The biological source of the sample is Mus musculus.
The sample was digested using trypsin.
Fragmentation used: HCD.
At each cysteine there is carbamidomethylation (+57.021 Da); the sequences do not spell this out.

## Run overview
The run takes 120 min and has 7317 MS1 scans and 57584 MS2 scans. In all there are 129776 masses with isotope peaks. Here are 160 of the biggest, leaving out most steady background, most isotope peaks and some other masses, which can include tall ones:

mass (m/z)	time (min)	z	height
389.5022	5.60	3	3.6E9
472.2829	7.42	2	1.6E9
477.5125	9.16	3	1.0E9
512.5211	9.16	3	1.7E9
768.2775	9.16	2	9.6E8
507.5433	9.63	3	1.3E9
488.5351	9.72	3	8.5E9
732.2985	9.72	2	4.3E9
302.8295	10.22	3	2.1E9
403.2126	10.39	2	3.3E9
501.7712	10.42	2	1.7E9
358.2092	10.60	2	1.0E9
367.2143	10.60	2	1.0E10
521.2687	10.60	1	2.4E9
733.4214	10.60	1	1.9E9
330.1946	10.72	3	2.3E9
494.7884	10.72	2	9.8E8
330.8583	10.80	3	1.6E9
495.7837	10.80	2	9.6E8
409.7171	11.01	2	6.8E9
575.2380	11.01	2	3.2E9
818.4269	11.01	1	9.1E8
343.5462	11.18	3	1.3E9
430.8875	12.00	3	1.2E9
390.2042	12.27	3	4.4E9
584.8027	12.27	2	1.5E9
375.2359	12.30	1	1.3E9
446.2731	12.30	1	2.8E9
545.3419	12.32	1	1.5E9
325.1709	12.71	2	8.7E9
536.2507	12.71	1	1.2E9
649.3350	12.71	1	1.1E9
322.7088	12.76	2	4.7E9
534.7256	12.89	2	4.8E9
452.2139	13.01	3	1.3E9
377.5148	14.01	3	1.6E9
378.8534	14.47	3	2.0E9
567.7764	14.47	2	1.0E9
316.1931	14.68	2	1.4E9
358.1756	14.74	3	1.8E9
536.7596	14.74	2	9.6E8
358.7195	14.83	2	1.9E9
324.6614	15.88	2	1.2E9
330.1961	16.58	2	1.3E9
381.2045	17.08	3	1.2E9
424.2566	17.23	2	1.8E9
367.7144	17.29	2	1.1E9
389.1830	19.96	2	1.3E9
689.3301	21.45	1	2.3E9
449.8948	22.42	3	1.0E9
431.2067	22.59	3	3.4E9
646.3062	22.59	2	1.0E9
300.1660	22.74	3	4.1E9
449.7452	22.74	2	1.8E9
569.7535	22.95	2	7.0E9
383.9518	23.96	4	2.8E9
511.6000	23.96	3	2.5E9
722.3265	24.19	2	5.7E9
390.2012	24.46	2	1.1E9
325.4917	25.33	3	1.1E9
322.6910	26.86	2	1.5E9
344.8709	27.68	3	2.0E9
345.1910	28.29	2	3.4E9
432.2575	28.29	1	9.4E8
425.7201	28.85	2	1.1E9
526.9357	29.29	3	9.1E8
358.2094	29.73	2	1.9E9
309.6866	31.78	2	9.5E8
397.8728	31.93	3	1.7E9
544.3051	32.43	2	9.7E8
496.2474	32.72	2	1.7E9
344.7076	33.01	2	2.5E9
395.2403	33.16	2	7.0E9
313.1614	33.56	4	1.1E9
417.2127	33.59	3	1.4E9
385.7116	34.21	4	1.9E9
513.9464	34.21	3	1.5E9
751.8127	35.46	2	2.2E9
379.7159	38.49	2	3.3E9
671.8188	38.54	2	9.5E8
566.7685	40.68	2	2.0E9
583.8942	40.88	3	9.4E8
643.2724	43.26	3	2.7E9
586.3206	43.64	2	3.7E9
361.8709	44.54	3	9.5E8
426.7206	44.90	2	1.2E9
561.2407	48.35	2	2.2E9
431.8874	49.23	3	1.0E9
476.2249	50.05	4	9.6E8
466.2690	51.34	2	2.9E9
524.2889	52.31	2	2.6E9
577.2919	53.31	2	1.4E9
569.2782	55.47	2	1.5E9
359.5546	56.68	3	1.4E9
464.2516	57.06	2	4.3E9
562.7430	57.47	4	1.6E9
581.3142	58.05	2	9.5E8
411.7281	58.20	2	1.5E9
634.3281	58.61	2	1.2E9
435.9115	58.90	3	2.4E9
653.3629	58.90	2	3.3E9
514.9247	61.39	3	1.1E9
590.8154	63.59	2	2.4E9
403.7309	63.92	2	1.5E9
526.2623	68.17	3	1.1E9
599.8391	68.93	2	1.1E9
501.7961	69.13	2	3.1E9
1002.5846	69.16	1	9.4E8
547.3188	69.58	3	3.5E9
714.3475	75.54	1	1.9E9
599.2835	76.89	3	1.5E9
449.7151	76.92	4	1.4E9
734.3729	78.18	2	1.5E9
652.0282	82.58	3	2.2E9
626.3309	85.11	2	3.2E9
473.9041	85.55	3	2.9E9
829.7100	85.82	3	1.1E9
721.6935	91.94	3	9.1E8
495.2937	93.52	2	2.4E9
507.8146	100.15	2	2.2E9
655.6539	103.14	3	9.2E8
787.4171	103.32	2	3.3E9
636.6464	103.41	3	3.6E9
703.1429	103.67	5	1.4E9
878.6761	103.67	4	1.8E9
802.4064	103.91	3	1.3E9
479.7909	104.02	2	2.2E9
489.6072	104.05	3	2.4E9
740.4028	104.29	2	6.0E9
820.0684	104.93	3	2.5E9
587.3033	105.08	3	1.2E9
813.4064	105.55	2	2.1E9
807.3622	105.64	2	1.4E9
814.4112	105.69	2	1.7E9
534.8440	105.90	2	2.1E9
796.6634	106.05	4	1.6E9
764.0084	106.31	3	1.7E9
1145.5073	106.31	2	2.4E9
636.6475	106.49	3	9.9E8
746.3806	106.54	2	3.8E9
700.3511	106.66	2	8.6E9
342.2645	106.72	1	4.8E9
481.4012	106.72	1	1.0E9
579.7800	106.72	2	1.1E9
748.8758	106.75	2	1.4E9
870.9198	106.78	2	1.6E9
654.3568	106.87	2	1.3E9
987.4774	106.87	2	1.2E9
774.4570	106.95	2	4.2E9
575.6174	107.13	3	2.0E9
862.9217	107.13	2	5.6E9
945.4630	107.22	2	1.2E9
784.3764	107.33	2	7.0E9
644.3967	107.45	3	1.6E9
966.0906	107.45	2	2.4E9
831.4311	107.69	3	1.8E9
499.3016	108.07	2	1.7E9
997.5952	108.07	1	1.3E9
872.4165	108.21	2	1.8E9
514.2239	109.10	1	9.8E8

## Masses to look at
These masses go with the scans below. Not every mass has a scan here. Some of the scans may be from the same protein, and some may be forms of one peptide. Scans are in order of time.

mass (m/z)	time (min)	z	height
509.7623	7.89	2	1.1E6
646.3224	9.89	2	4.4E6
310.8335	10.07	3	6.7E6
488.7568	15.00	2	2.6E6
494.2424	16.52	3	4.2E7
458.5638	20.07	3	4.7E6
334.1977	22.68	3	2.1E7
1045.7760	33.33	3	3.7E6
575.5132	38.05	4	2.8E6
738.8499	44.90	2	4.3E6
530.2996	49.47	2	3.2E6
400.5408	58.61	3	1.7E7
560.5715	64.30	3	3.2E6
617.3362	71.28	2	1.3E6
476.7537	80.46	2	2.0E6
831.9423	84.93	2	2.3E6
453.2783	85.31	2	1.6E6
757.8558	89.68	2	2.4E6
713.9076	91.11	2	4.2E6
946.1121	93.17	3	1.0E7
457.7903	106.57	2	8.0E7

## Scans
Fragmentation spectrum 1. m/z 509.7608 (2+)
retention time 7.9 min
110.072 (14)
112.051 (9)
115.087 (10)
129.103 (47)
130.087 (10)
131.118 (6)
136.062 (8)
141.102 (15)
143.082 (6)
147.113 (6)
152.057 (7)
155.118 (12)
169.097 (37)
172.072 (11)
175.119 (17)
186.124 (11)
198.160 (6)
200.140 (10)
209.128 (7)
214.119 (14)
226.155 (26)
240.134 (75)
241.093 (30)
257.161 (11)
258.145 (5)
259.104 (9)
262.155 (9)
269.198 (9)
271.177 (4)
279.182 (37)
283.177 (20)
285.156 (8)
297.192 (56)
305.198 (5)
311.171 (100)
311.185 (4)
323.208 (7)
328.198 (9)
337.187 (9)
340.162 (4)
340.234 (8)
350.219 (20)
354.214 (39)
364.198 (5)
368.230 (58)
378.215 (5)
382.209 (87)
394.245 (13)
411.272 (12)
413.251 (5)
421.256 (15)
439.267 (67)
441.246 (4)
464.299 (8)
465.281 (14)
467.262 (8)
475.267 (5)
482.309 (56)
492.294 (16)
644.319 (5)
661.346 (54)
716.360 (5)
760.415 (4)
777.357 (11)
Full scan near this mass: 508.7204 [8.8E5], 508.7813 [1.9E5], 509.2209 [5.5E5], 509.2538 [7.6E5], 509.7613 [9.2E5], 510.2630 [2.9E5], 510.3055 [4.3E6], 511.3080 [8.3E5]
Fragment ions:
- 172.072: b2
- 175.119: y1
- 241.093: b3-H2O
- 259.104: b3
- 340.162: b4-H2O
- 644.319: y5-NH3
- 661.346: y5
- 760.415: y6
Hits:
* NGSVPTCKR [0.90]
Protein: Unconventional myosin-Ib (Myo1b, P46735)

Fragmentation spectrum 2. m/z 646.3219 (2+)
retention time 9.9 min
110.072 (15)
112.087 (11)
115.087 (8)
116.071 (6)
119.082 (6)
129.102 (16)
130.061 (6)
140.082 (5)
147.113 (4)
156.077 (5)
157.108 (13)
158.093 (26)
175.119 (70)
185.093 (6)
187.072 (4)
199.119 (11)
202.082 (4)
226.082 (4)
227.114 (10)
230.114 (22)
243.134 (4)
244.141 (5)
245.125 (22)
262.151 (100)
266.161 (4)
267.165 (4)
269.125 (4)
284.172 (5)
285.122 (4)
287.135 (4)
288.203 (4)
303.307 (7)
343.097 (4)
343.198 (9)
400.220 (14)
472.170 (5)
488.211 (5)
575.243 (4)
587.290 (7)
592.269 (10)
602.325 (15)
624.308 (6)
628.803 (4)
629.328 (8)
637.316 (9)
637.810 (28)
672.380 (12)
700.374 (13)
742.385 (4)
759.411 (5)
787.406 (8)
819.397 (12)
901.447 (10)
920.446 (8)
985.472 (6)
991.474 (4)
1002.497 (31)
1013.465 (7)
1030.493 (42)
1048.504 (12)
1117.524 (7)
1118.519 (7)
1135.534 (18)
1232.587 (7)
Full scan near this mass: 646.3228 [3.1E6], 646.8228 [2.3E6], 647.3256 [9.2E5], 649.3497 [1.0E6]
Fragment ions:
- 112.087: immonium R-NH3
- 157.108: y1-H2O
- 158.093: y1-NH3
- 175.119: y1
- 187.072: int(GE)
- 202.082: int(SGG)
- 227.114: b2-NH3
- 230.114: int(GAT)
- 244.141: b2
- 245.125: y2-NH3
- 262.151: y2
- 287.135: int(GATG)
- 488.211: y5-NH3
- 575.243: y6-NH3
- 587.290: b7
- 592.269: y6
- 637.316: parent-H2O++
- 637.810: parent-NH3++
- 672.380: a8
- 700.374: b8
- 759.411: a9
- 787.406: b9
- 819.397: y9
- 901.447: b11
- 920.446: y10
- 991.474: y11
- 1002.497: a12
- 1013.465: b12-NH3
- 1030.493: b12
- 1048.504: y12
- 1117.524: b13
- 1118.519: b13 isotope
- 1135.534: y13
Hits:
* RSGATGGLSGGESR [0.99]
Protein: Centromere protein V (Cenpv, Q9CXS4)

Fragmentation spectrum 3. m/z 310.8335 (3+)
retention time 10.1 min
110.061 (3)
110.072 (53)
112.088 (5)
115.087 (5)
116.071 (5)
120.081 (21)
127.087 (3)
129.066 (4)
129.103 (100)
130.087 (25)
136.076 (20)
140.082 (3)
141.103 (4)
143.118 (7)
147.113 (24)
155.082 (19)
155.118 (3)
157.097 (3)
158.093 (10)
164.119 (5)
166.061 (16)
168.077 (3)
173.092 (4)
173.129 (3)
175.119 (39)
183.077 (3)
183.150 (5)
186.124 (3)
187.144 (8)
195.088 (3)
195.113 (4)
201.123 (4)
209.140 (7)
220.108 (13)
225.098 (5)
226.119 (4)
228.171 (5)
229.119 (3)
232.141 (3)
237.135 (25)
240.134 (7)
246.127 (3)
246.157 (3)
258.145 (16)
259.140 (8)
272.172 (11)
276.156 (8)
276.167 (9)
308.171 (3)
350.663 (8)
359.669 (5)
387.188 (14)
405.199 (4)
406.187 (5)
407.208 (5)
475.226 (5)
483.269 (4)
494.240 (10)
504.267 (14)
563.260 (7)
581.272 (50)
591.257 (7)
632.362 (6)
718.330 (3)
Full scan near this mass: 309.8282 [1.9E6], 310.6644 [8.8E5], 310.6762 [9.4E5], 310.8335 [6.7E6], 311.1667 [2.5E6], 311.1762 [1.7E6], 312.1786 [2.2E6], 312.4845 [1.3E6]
Fragment ions:
- 110.072: immonium H
- 112.088: immonium R-NH3
- 158.093: y1-NH3
- 175.119: y1
- 259.140: y2-NH3
- 276.167: y2
- 350.663: y6-H2O++
- 359.669: y6++
- 407.208: y3
- 494.240: y4
- 563.260: y5-H2O
- 581.272: y5
- 718.330: y6
Hits:
* IVHSSMTR [0.99]
Protein: Serine/threonine-protein phosphatase PGAM5, mitochondrial (Pgam5, Q8BX10)

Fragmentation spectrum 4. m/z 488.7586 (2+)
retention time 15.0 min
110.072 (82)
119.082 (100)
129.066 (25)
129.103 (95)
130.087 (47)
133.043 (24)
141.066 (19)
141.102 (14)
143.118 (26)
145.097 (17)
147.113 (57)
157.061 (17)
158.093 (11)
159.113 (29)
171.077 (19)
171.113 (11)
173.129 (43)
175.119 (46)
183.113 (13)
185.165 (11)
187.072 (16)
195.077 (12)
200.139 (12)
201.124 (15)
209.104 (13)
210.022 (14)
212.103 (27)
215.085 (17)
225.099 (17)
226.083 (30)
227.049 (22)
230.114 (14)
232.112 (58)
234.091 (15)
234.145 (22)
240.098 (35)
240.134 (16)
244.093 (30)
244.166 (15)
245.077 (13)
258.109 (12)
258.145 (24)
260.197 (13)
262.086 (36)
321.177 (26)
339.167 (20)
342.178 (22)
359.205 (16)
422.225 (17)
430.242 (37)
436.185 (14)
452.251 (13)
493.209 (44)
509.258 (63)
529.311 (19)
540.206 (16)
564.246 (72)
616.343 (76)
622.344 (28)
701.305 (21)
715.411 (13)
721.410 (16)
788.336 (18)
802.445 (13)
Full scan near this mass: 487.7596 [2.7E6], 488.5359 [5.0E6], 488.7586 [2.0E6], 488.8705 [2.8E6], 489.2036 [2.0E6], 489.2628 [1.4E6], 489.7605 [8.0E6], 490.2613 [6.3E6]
Fragment ions:
- 157.061: b2-H2O
- 158.093: y1-NH3
- 175.119: y1
- 244.093: b3-H2O
- 342.178: y3-NH3
- 359.205: y3
- 430.242: y4
- 529.311: y5
- 616.343: y6
- 715.411: y7
- 802.445: y8
Hits:
* SSSVSVAPSR [0.99]
Protein: Outer dynein arm-docking complex subunit 2 (Odad2, B2RY50)
Likely co-fragmented peptide: TCVADESHAGCEK/3 at m/z 488.54, with y1 147.113, b2 262.086, y3 436.185, y4 493.209, y5 564.246, y6 701.305, y7 788.336

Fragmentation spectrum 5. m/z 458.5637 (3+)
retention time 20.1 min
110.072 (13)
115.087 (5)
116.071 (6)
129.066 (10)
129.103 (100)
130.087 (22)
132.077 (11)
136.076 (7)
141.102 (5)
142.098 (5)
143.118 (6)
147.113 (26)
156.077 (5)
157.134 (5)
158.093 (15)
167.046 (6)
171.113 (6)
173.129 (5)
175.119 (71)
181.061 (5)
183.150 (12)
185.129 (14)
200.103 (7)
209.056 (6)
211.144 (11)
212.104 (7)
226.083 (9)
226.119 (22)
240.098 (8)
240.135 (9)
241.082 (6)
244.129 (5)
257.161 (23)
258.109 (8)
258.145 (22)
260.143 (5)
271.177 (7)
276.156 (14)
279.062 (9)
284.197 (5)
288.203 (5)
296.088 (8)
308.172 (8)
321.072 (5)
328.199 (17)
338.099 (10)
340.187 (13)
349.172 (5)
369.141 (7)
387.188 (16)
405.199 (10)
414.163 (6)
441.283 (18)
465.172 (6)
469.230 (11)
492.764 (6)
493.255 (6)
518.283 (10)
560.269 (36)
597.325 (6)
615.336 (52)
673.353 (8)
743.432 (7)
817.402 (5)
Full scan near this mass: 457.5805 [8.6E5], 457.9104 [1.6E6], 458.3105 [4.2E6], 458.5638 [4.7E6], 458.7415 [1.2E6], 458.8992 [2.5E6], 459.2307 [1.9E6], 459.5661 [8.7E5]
Fragment ions:
- 129.103: y1-H2O
- 130.087: y1-NH3
- 147.113: y1
- 226.083: b2-NH3
- 258.145: y2-H2O
- 276.156: y2
- 308.172: y5++
- 340.187: int(PLE)
- 387.188: y3-H2O
- 405.199: y3
- 469.230: int(PLEE)
- 492.764: y8-H2O++
- 493.255: y8-NH3++
- 518.283: y4
- 597.325: y5-H2O
- 615.336: y5
- 743.432: y6
Hits:
* NQEQMKPLEEK [0.99]
Protein: 26S proteasome regulatory subunit 4 (Psmc1, P62192)
Likely co-fragmented peptide: GSVLPNSDK/2 at m/z 458.74, with b3 244.129, y3 349.172, y5 560.269, y6 673.353

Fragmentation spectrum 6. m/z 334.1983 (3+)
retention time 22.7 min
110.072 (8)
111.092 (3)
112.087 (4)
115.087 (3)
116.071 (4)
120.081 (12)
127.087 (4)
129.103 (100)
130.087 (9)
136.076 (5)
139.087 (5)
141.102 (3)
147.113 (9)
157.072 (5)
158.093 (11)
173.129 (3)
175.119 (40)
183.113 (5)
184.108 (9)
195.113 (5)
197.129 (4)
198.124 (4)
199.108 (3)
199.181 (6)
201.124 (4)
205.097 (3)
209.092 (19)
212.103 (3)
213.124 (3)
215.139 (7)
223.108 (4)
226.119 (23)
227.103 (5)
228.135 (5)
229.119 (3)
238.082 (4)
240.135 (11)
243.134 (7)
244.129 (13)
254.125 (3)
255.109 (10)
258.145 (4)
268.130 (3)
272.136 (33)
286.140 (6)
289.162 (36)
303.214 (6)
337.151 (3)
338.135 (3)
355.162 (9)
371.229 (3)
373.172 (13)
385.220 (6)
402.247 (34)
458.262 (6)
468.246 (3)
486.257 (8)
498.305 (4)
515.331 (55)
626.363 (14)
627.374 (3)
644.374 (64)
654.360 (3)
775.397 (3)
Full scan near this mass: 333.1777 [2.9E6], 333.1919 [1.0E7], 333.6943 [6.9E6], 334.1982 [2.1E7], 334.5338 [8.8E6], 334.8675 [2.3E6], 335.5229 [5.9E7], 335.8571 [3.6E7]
Fragment ions:
- 112.087: immonium R-NH3
- 158.093: y1-NH3
- 175.119: y1
- 201.124: a2
- 215.139: int(EL-CO)
- 228.135: int(IN)
- 229.119: b2
- 240.135: int(KE-H2O)
- 243.134: int(EL)
- 244.129: int(DK)
- 258.145: int(KE)
- 272.136: y2-NH3
- 289.162: y2
- 355.162: int(DKE-H2O)
- 371.229: int(KEL)
- 373.172: int(DKE)
- 385.220: y3-NH3
- 402.247: y3
- 458.262: a4
- 468.246: b4-H2O
- 486.257: b4
- 498.305: y4-NH3
- 515.331: y4
- 626.363: y5-H2O
- 644.374: y5
Hits:
* IDKELINR [0.99]
Protein: Tryptophan--tRNA ligase, cytoplasmic (Wars1, P32921)

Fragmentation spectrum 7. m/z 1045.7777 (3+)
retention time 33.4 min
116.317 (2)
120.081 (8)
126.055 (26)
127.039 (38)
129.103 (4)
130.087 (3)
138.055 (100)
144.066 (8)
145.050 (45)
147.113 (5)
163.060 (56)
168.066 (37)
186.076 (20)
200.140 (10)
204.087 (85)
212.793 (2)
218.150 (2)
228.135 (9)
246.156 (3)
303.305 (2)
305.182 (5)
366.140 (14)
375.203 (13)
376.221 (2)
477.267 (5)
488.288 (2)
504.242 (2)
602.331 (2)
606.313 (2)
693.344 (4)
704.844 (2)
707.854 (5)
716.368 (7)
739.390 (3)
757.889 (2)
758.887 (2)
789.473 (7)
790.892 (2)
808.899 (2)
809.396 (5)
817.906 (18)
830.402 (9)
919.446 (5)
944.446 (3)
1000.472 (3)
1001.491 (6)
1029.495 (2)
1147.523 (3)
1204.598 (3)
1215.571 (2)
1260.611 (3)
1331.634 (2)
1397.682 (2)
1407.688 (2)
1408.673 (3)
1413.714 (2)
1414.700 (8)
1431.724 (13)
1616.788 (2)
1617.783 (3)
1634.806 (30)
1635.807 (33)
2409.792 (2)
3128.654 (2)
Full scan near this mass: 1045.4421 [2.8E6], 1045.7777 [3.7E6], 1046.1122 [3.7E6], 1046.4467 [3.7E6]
Fragment ions:
- 120.081: immonium F
- 129.103: y1-H2O
- 130.087: y1-NH3
- 138.055: HexNAc fragment
- 144.066: HexNAc fragment
- 147.113: y1
- 168.066: HexNAc-2H2O
- 186.076: HexNAc-H2O
- 200.140: a2
- 204.087: HexNAc
- 218.150: y2
- 228.135: b2
- 305.182: y3
- 366.140: HexHexNAc
- 375.203: b3
- 376.221: y4
- 477.267: y5
- 488.288: b4
- 602.331: b5
- 606.313: y6
- 693.344: y7
- 716.368: Y0++
- 739.390: b6
- 809.396: b7-NH3
- 817.906: Y1++
- 830.402: y8
- 919.446: Y2++
- 944.446: y9
- 1000.472: Y3++
- 1204.598: y11
- 1431.724: Y0
- 1634.806: Y1
- 1635.807: Y1 isotope
Hits:
* NLFLN[Glycan:HexNAc2Hex8]HSETASAK with an M+1 precursor [0.90]
Protein: Haptoglobin (Hp, Q61646)

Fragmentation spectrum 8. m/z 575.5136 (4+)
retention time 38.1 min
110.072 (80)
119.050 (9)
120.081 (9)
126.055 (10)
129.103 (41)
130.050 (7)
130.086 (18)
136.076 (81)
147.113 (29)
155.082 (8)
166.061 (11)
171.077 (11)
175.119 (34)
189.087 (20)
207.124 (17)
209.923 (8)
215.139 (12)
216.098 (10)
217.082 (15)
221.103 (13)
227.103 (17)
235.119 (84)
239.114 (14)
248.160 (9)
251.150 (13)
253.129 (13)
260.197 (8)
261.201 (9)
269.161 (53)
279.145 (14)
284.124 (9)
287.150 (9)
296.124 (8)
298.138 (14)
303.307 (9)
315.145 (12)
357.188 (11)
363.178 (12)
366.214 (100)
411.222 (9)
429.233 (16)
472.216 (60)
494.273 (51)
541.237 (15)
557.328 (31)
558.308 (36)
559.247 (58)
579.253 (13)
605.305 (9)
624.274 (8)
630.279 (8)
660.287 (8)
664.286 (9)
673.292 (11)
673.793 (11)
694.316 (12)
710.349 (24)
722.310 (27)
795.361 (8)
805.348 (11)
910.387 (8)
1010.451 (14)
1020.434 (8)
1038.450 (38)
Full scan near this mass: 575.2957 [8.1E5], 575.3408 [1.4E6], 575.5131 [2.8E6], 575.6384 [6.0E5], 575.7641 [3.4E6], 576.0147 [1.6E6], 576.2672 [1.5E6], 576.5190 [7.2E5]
Fragment ions:
- 110.072: immonium H
- 136.076: immonium Y
- 171.077: int(TS-H2O)
- 189.087: int(TS)
- 207.124: int(PH-CO)
- 216.098: int(SQ)
- 217.082: int(ES)
- 221.103: int(HT-H2O)
- 227.103: int(PE)
- 235.119: int(PH)
- 239.114: int(HT)
- 251.150: y2-H2O
- 269.161: y2
- 357.188: b3
- 363.178: int(GAPH)
- 366.214: y3
- 472.216: b4
- 494.273: y5
- 541.237: b5-H2O
- 559.247: b5
- 579.253: b10-H2O++
- 605.305: y6-H2O
- 673.292: b12-H2O++
- 673.793: b12-H2O++ isotope
- 694.316: a6
- 710.349: y7
- 722.310: b6
- 805.348: b7-H2O
- 910.387: b8
- 1010.451: a9
- 1020.434: b9-H2O
- 1038.450: b9
Hits:
* RAEDSYTSQHTSPESEGAPHL [0.99]
Protein: Epidermal growth factor receptor kinase substrate 8-like protein 2 (Eps8l2, Q99K30)

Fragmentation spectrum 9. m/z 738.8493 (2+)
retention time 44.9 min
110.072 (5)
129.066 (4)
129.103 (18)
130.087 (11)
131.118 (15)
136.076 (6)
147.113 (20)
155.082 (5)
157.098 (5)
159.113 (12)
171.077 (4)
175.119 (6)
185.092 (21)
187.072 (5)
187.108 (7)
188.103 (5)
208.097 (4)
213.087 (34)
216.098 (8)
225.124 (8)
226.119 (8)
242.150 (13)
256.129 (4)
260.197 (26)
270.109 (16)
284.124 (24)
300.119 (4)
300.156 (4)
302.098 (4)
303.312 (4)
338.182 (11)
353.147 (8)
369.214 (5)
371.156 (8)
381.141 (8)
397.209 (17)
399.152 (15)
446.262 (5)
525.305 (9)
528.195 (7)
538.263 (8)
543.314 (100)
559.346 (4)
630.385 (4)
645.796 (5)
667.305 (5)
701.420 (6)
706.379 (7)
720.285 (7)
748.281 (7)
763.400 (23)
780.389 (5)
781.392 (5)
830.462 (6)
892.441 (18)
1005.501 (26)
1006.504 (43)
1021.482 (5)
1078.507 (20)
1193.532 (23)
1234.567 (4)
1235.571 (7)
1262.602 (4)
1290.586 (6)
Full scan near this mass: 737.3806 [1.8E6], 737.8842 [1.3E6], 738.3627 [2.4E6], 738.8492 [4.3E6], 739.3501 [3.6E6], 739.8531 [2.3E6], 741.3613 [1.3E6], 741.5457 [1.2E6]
Fragment ions:
- 129.103: y1-H2O
- 130.087: y1-NH3
- 136.076: immonium Y
- 147.113: y1
- 155.082: int(PG)
- 157.098: int(SP-CO)
- 159.113: a2
- 185.092: int(SP)
- 187.072: int(GE)
- 187.108: b2
- 213.087: int(PD)
- 260.197: y2
- 270.109: int(PDG)
- 284.124: int(PGE)
- 300.119: int(SPD)
- 300.156: int(GEL)
- 302.098: int(DGE)
- 397.209: int(PGEL)
- 399.152: int(PDGE)
- 446.262: y4
- 525.305: y5-H2O
- 528.195: int(PDGEE)
- 543.314: y5
- 645.796: y12++
- 706.379: y6
- 763.400: y7
- 892.441: y8
- 1021.482: y9
- 1078.507: y10
- 1193.532: y11
- 1290.586: y12
Hits:
* VSPDGEEGYPGELK [0.99]
Protein: Galactose mutarotase (Galm, Q8K157)
Likely co-fragmented peptide: LQNDPQLEAEYR/2 at m/z 738.36, with y1 175.119, b2 242.150, y2 338.182, y4 538.263, y5 667.305, y6 780.389, y8 1005.501, y10 1234.567

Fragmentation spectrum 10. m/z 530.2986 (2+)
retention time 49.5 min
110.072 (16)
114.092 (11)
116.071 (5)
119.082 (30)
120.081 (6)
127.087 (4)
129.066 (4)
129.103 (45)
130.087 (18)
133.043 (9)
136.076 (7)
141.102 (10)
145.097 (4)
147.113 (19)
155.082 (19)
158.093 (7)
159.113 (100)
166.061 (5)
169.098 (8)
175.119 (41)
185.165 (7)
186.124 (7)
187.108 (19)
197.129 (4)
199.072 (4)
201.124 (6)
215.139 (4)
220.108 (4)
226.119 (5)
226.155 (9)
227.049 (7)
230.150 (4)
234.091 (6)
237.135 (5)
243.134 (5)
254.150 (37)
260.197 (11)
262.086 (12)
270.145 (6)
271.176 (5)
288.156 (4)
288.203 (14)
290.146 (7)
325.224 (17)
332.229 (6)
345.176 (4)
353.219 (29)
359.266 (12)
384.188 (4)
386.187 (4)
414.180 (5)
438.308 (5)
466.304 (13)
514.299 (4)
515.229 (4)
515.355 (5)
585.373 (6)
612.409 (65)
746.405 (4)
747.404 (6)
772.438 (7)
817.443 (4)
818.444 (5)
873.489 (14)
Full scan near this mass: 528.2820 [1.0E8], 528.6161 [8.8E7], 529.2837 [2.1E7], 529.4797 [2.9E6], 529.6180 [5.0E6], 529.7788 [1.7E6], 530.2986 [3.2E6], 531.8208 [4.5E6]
Fragment ions:
- 129.103: y1-H2O
- 130.087: y1-NH3
- 133.043: immonium C(cam)
- 147.113: y1
- 159.113: a2
- 169.098: b2-H2O
- 187.108: b2
- 254.150: int(PGV)
- 260.197: y2
- 270.145: b3-H2O
- 288.156: b3
- 353.219: int(PGVV)
- 359.266: y3
- 414.180: int(CPGV)
- 466.304: int(PGVVL)
- 515.355: y5
- 612.409: y6
- 772.438: y7
- 873.489: y8
Hits:
* SVTCPGVVLK [0.99]
Protein: Spermatogenesis-associated protein 6 (Spata6, Q3U6K5)

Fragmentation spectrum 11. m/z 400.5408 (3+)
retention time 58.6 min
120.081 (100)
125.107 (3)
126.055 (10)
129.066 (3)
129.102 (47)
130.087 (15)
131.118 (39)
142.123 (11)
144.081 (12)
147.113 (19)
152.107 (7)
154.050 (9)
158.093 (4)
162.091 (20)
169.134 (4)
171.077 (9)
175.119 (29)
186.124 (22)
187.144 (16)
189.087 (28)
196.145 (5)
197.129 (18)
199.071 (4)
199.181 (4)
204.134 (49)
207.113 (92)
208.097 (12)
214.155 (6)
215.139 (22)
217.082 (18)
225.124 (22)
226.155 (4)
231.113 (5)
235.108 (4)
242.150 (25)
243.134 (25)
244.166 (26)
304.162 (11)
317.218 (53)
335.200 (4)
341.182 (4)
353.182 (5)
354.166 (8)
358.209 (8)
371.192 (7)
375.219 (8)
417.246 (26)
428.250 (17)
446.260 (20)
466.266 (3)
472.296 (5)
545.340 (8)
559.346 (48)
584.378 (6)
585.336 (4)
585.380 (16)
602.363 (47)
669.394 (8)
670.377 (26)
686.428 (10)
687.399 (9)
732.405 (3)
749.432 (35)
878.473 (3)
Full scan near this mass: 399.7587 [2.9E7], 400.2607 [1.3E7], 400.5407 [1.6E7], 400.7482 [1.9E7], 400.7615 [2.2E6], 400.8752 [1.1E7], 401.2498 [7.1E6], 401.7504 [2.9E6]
Fragment ions:
- 120.081: immonium F
- 158.093: y1-NH3
- 175.119: y1
- 207.113: a2
- 235.108: b2
- 304.162: y2
- 375.219: y6++
- 417.246: y3
- 428.250: int(GKLE)
- 545.340: y4
- 585.336: y5-NH3
- 602.363: y5
- 732.405: y6-NH3
- 749.432: y6
- 878.473: y7
Hits:
* SFSEFGKLER [0.99]
Protein: Heterogeneous nuclear ribonucleoprotein Q (Hnrnpr, Q8VHM5)

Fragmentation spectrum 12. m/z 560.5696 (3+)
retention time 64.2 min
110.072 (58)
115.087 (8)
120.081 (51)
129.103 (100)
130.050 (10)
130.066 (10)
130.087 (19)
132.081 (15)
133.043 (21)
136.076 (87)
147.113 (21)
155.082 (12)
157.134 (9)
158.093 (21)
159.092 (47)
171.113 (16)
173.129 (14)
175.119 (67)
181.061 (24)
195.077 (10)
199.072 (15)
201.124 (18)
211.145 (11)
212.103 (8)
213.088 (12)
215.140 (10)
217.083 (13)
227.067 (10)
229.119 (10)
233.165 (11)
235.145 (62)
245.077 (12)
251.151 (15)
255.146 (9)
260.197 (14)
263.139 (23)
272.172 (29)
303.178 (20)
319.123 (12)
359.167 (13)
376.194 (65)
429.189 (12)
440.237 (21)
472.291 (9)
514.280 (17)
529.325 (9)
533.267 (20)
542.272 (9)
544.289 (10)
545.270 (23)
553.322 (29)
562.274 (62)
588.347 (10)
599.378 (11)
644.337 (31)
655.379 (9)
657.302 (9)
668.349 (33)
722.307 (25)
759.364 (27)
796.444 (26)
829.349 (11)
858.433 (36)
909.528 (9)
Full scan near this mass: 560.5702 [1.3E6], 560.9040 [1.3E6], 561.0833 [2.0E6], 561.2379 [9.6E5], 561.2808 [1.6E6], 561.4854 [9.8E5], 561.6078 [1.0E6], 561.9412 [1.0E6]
Fragment ions:
- 110.072: immonium H
- 120.081: immonium F
- 133.043: immonium C(cam)
- 158.093: y1-NH3
- 159.092: immonium W
- 175.119: y1
- 359.167: y3-NH3
- 376.194: y3
- 429.189: b4
- 514.280: a5
- 542.272: b5
- 562.274: y4
- 657.302: b6
- 722.307: y5
- 829.349: b8
Hits:
* GSFHLDDGECWSNR [0.99]
Protein: Spermatogenesis-associated protein 6 (Spata6, Q3U6K5)
Likely co-fragmented peptide: EDESIRPFKVETSDEEIKDLHQR/5 at m/z 560.88, with b2 245.077, y2 303.178, y3 440.237, y4 553.322, y5 668.349, y6 796.444, y7 909.528

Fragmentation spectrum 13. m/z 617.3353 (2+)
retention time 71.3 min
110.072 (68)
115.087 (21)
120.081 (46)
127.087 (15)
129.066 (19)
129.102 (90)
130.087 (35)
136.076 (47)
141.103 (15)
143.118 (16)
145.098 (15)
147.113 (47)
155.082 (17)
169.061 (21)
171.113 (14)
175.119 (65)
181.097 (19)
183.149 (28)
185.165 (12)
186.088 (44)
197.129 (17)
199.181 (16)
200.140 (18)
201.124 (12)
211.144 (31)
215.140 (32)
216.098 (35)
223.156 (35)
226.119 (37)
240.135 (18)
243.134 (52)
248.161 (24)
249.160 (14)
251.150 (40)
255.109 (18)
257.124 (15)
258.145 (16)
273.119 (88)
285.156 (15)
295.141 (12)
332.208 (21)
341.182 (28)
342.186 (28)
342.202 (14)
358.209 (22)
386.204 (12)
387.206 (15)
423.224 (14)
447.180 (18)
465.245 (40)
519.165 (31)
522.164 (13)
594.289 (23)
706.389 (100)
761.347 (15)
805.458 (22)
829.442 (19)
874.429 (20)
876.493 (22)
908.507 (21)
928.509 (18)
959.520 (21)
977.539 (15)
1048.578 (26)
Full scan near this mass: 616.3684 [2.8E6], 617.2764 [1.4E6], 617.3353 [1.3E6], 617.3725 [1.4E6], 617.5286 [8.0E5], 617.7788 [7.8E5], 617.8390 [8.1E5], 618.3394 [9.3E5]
Fragment ions:
- 120.081: immonium F
- 169.061: b2-NH3
- 175.119: y1
- 186.088: b2
- 257.124: b3
- 706.389: y6
- 805.458: y7
- 876.493: y8
- 977.539: y9
- 1048.578: y10
Hits:
* GQATAVPLSFSR [0.99]
Protein: tRNA (32-2'-O)-methyltransferase regulator THADA (Thada, A8C756)

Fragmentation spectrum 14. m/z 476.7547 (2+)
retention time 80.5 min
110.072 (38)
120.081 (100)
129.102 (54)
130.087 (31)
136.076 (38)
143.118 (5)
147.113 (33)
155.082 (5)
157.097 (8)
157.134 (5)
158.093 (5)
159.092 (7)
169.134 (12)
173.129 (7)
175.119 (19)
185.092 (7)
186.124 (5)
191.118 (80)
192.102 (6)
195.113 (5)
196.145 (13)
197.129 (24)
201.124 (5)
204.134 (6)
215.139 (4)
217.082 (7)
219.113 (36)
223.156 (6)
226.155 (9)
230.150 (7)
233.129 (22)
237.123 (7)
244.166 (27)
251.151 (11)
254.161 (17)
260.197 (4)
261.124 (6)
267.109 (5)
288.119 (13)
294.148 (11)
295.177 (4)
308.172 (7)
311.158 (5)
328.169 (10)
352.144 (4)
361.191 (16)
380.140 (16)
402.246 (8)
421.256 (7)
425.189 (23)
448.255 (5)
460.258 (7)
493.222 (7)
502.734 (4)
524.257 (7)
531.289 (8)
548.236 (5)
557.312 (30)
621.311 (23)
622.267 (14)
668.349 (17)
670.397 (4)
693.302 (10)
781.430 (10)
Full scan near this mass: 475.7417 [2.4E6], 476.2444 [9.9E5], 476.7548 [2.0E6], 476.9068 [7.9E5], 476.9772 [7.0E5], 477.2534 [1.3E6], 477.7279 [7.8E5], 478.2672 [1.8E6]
Fragment ions:
- 120.081: immonium F
- 129.102: y1-H2O
- 130.087: y1-NH3
- 147.113: y1
- 191.118: a2
- 219.113: b2
- 230.150: y2-CH4SO
- 294.148: y2
- 311.158: y5++
- 328.169: int(PVM)
- 361.191: y3-CH4SO
- 425.189: y3
- 460.258: y4-CH4SO
- 524.257: y4
- 557.312: y5-CH4SO
- 621.311: y5
- 670.397: y6-CH4SO
Hits:
* AFLPVMM[Oxidation]K [0.95]
* AFLPVM[Oxidation]MK [0.05]
The fragments leave the site open.
Protein: Estradiol 17-beta-dehydrogenase 11 (Hsd17b11, Q9EQ06)

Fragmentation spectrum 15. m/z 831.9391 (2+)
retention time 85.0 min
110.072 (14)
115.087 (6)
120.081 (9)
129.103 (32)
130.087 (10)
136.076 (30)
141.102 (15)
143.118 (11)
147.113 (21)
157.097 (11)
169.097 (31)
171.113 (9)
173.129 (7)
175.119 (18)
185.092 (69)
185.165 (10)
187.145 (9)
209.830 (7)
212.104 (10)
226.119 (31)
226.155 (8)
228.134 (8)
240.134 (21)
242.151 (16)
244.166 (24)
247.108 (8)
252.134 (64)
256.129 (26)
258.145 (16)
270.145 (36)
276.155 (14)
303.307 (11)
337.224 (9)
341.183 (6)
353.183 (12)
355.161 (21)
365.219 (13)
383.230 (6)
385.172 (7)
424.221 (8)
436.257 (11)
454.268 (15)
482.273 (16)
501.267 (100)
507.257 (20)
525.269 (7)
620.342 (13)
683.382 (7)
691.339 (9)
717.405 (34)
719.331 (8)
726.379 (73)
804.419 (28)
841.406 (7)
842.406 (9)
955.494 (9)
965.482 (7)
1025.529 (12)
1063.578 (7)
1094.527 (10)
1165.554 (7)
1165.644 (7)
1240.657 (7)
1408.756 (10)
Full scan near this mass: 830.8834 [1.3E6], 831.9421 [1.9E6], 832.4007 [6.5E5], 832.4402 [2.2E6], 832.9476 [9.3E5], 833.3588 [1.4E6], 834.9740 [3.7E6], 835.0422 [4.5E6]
Fragment ions:
- 129.103: y1-H2O
- 130.087: y1-NH3
- 147.113: y1
- 157.097: a2
- 185.092: b2
- 228.134: a3
- 240.134: int(AAP)
- 252.134: int(PAT-H2O)
- 256.129: b3
- 258.145: y2-H2O
- 270.145: int(PAT)
- 276.155: y2
- 341.183: int(APAT)
- 353.183: b4
- 355.161: int(PQE)
- 383.230: int(PATL)
- 424.221: b5
- 454.268: int(PATLA)
- 501.267: y4
- 507.257: b6-H2O
- 525.269: b6
- 726.379: y6
- 841.406: y7
- 1025.529: y9
Hits:
* [Acetyl]-AAAPATLALDPQPQEK [0.99]
Protein: Rab GTPase-binding effector protein 2 (Rabep2, Q91WG2)

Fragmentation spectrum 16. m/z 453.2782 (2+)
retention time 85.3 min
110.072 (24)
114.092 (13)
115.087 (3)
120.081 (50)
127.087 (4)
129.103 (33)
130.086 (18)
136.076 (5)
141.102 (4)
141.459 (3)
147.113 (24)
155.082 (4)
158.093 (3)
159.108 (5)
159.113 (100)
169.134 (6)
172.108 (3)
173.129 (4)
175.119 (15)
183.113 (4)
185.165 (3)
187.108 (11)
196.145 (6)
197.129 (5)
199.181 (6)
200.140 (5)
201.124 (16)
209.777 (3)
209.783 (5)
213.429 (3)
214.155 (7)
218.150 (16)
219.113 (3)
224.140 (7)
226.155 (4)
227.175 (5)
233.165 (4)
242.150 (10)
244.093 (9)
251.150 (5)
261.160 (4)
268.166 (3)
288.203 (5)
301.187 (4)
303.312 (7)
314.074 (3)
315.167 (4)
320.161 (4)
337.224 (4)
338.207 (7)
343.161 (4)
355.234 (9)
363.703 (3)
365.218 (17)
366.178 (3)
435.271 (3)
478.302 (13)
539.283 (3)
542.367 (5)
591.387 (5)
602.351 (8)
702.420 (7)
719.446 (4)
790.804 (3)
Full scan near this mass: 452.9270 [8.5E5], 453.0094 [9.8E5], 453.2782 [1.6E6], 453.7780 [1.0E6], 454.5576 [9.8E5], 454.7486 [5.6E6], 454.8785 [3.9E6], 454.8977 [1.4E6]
Fragment ions:
- 120.081: immonium F
- 129.103: y1-H2O
- 130.086: y1-NH3
- 147.113: y1
- 159.113: a2
- 187.108: b2
- 199.181: int(LL-CO)
- 200.140: y2-H2O
- 201.124: y2-NH3
- 214.155: int(QL-CO)
- 218.150: y2
- 219.113: int(FA)
- 227.175: int(LL)
- 233.165: int(LF-CO)
- 242.150: int(QL)
- 261.160: int(LF)
- 315.167: b3
- 355.234: int(QLL)
- 365.218: y3
- 478.302: y4
- 591.387: y5
- 702.420: y6-NH3
- 719.446: y6
Hits:
* SVQLLFAK [0.99]
Protein: Intermembrane lipid transfer protein VPS13C (Vps13c, Q8BX70)

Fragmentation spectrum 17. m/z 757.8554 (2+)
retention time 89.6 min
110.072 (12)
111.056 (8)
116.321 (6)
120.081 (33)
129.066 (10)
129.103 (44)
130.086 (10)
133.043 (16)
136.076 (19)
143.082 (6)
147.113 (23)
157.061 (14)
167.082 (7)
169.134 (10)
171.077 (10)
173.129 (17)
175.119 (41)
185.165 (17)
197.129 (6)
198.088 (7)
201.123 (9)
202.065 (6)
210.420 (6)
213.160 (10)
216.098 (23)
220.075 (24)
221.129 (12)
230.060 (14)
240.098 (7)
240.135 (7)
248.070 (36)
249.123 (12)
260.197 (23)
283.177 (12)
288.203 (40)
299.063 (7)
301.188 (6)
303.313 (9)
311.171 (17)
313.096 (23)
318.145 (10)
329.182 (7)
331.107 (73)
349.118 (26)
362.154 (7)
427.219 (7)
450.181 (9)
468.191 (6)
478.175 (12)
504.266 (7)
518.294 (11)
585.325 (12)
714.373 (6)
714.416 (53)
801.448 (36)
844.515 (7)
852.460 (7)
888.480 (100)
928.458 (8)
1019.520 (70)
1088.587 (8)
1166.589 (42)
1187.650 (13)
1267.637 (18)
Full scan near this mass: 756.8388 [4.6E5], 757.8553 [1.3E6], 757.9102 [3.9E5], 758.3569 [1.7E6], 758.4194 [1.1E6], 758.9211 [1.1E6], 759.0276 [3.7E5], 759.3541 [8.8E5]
Fragment ions:
- 120.081: immonium F
- 133.043: a1
- 169.134: int(PV-CO)
- 173.129: int(VT-CO)
- 175.119: y1
- 197.129: int(PV)
- 201.123: int(VT)
- 220.075: a2
- 221.129: int(TF-CO)
- 230.060: b2-H2O
- 248.070: b2
- 249.123: int(TF)
- 288.203: y2
- 331.107: b3-H2O
- 349.118: b3
- 427.219: int(PVTE)
- 478.175: b4-H2O
- 518.294: y4
- 714.416: y6
- 801.448: y7
- 888.480: y8
- 1019.520: y9
- 1166.589: y10
- 1267.637: y11
Hits:
* CSTFMSSPVTELR [0.99]
Protein: Oxygen-dependent coproporphyrinogen-III oxidase, mitochondrial (Cpox, P36552)

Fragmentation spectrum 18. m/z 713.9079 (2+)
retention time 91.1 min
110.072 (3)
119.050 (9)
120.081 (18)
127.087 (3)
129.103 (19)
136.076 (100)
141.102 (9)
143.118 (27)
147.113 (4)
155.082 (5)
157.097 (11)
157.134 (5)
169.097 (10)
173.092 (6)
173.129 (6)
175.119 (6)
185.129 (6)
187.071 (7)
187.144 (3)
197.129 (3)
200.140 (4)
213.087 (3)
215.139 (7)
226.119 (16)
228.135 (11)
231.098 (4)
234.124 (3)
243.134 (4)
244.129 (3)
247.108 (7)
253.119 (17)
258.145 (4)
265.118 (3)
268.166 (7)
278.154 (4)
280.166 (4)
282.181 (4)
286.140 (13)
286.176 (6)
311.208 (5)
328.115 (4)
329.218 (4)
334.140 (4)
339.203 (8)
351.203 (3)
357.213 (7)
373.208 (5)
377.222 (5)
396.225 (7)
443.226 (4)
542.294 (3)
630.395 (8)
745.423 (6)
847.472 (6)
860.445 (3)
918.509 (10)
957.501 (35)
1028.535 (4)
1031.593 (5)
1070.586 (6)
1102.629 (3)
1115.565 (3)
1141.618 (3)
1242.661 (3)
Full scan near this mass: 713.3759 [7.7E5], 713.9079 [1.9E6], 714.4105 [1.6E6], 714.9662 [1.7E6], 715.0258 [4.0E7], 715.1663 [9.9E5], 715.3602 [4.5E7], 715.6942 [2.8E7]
Fragment ions:
- 157.134: a2
- 175.119: y1
- 185.129: b2
- 226.119: int(ATA-H2O)
- 244.129: int(ATA)
- 268.166: b3-H2O
- 282.181: int(ALP)
- 286.176: b3
- 328.115: int(PDD)
- 329.218: a4
- 339.203: b4-H2O
- 357.213: b4
- 630.395: y5
- 745.423: y6
- 860.445: y7
- 957.501: y8
- 1070.586: y9
- 1141.618: y10
- 1242.661: y11
Hits:
* IATALPDDIITQR [0.90]
Protein: DnaJ homolog subfamily C member 1 (Dnajc1, Q61712)

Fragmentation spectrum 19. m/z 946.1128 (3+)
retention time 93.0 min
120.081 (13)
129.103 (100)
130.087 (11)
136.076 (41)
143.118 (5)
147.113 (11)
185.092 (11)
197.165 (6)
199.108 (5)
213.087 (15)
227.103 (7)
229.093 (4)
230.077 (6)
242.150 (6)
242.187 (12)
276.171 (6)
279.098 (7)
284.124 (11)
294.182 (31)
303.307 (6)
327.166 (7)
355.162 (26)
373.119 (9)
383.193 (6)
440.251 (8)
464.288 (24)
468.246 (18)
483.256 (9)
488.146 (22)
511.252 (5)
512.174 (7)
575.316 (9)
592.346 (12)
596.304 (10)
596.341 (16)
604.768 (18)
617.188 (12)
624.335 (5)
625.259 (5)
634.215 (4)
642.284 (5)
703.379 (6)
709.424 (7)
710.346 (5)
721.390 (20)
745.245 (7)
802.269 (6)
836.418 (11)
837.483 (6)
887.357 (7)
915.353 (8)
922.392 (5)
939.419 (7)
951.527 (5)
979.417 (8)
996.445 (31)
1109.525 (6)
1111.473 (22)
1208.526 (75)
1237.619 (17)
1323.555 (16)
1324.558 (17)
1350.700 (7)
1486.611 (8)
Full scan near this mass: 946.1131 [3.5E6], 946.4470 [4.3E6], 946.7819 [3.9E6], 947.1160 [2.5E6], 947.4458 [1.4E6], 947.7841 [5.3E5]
Fragment ions:
- 120.081: immonium F
- 129.103: y1-H2O
- 130.087: y1-NH3
- 136.076: immonium Y
- 147.113: y1
- 185.092: int(DP-CO)
- 199.108: int(PE-CO)
- 213.087: int(DP)
- 227.103: int(PE)
- 229.093: int(NN)
- 230.077: int(ND)
- 242.150: int(IQ)
- 242.187: b2
- 276.171: y2-H2O
- 279.098: int(YD)
- 284.124: int(PEG)
- 294.182: y2
- 355.162: int(PEGA)
- 373.119: int(PDC)
- 464.288: y4
- 468.246: int(PEGAI)
- 488.146: int(DPDC)
- 575.316: y5-NH3
- 592.346: y5
- 596.304: int(PEGAIQ)
- 596.341: b6
- 604.768: y10++
- 617.188: int(PDCDE)
- 703.379: y6-H2O
- 709.424: b7
- 721.390: y6
- 745.245: int(PDCDEQ)
- 836.418: y7
- 837.483: b8
- 951.527: b9
- 979.417: y8-NH3
- 996.445: y8
- 1111.473: y9
- 1208.526: y10
- 1237.619: b12
- 1323.555: y11
- 1324.558: y11 isotope
- 1350.700: b13
- 1486.611: y12
Hits:
* IKPEGAIQNNDGLYDPDCDEQGLFK [0.99]
Protein: Epithelial cell adhesion molecule (Epcam, Q99JW5)

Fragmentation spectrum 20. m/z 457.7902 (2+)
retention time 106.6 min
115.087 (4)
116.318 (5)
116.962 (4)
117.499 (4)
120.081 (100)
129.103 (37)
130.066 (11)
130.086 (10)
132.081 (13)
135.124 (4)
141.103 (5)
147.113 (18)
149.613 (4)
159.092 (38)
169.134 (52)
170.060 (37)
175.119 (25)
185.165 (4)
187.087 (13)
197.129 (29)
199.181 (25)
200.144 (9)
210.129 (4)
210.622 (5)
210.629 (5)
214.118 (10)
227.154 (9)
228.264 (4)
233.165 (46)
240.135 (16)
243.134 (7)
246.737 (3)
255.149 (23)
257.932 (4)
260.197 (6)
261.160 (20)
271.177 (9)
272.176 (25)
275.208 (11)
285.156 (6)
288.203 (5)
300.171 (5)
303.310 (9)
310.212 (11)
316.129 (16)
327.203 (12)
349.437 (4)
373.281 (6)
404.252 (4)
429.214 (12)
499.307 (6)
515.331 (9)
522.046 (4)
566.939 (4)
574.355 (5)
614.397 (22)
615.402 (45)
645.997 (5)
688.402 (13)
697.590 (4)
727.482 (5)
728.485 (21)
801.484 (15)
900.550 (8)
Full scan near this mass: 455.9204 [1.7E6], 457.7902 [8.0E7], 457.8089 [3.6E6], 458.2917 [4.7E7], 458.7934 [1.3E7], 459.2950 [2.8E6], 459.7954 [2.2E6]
Fragment ions:
- 129.103: y1-H2O
- 130.086: y1-NH3
- 147.113: y1
- 159.092: immonium W
- 260.197: y2
- 272.176: a2
- 300.171: b2
- 615.402: y5
- 728.485: y6
Hits:
* WIIIELK [0.80]
* IIWELIK [0.10]
Protein: Epithelial cell adhesion molecule (Epcam, Q99JW5) (or a close relative), if the peptide is right

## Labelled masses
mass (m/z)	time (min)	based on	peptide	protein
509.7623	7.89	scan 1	NGSVPTCKR	Myo1b
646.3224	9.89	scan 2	RSGATGGLSGGESR	Cenpv
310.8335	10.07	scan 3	IVHSSMTR	Pgam5
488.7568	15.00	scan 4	SSSVSVAPSR	Odad2
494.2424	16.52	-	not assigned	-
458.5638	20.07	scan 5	NQEQMKPLEEK	Psmc1
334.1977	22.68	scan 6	IDKELINR	Wars1
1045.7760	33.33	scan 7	NLFLN[Glycan:HexNAc2Hex8]HSETASAK with an M+1 precursor	Hp
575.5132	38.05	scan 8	RAEDSYTSQHTSPESEGAPHL	Eps8l2
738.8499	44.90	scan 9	VSPDGEEGYPGELK	Galm
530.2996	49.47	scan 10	SVTCPGVVLK	Spata6
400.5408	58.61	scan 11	SFSEFGKLER	Hnrnpr
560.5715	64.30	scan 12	GSFHLDDGECWSNR	Spata6
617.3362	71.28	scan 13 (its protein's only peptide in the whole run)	GQATAVPLSFSR	Thada (rests on one peptide)
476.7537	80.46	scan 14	AFLPVMM[Oxidation]K (site uncertain)	Hsd17b11
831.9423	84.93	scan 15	[Acetyl]-AAAPATLALDPQPQEK	Rabep2
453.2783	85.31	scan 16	SVQLLFAK	Vps13c
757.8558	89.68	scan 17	CSTFMSSPVTELR	Cpox
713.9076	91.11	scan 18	IATALPDDIITQR	Dnajc1
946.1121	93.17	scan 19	IKPEGAIQNNDGLYDPDCDEQGLFK	Epcam
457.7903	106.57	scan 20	WIIIELK (uncertain)	Epcam (or a close relative), if the peptide is right

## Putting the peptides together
- Scans 10 and 12: 2 peptides of Spermatogenesis-associated protein 6 (Spata6, Q3U6K5). These scans cover residues 17-26 and 436-449 of its 488 residues.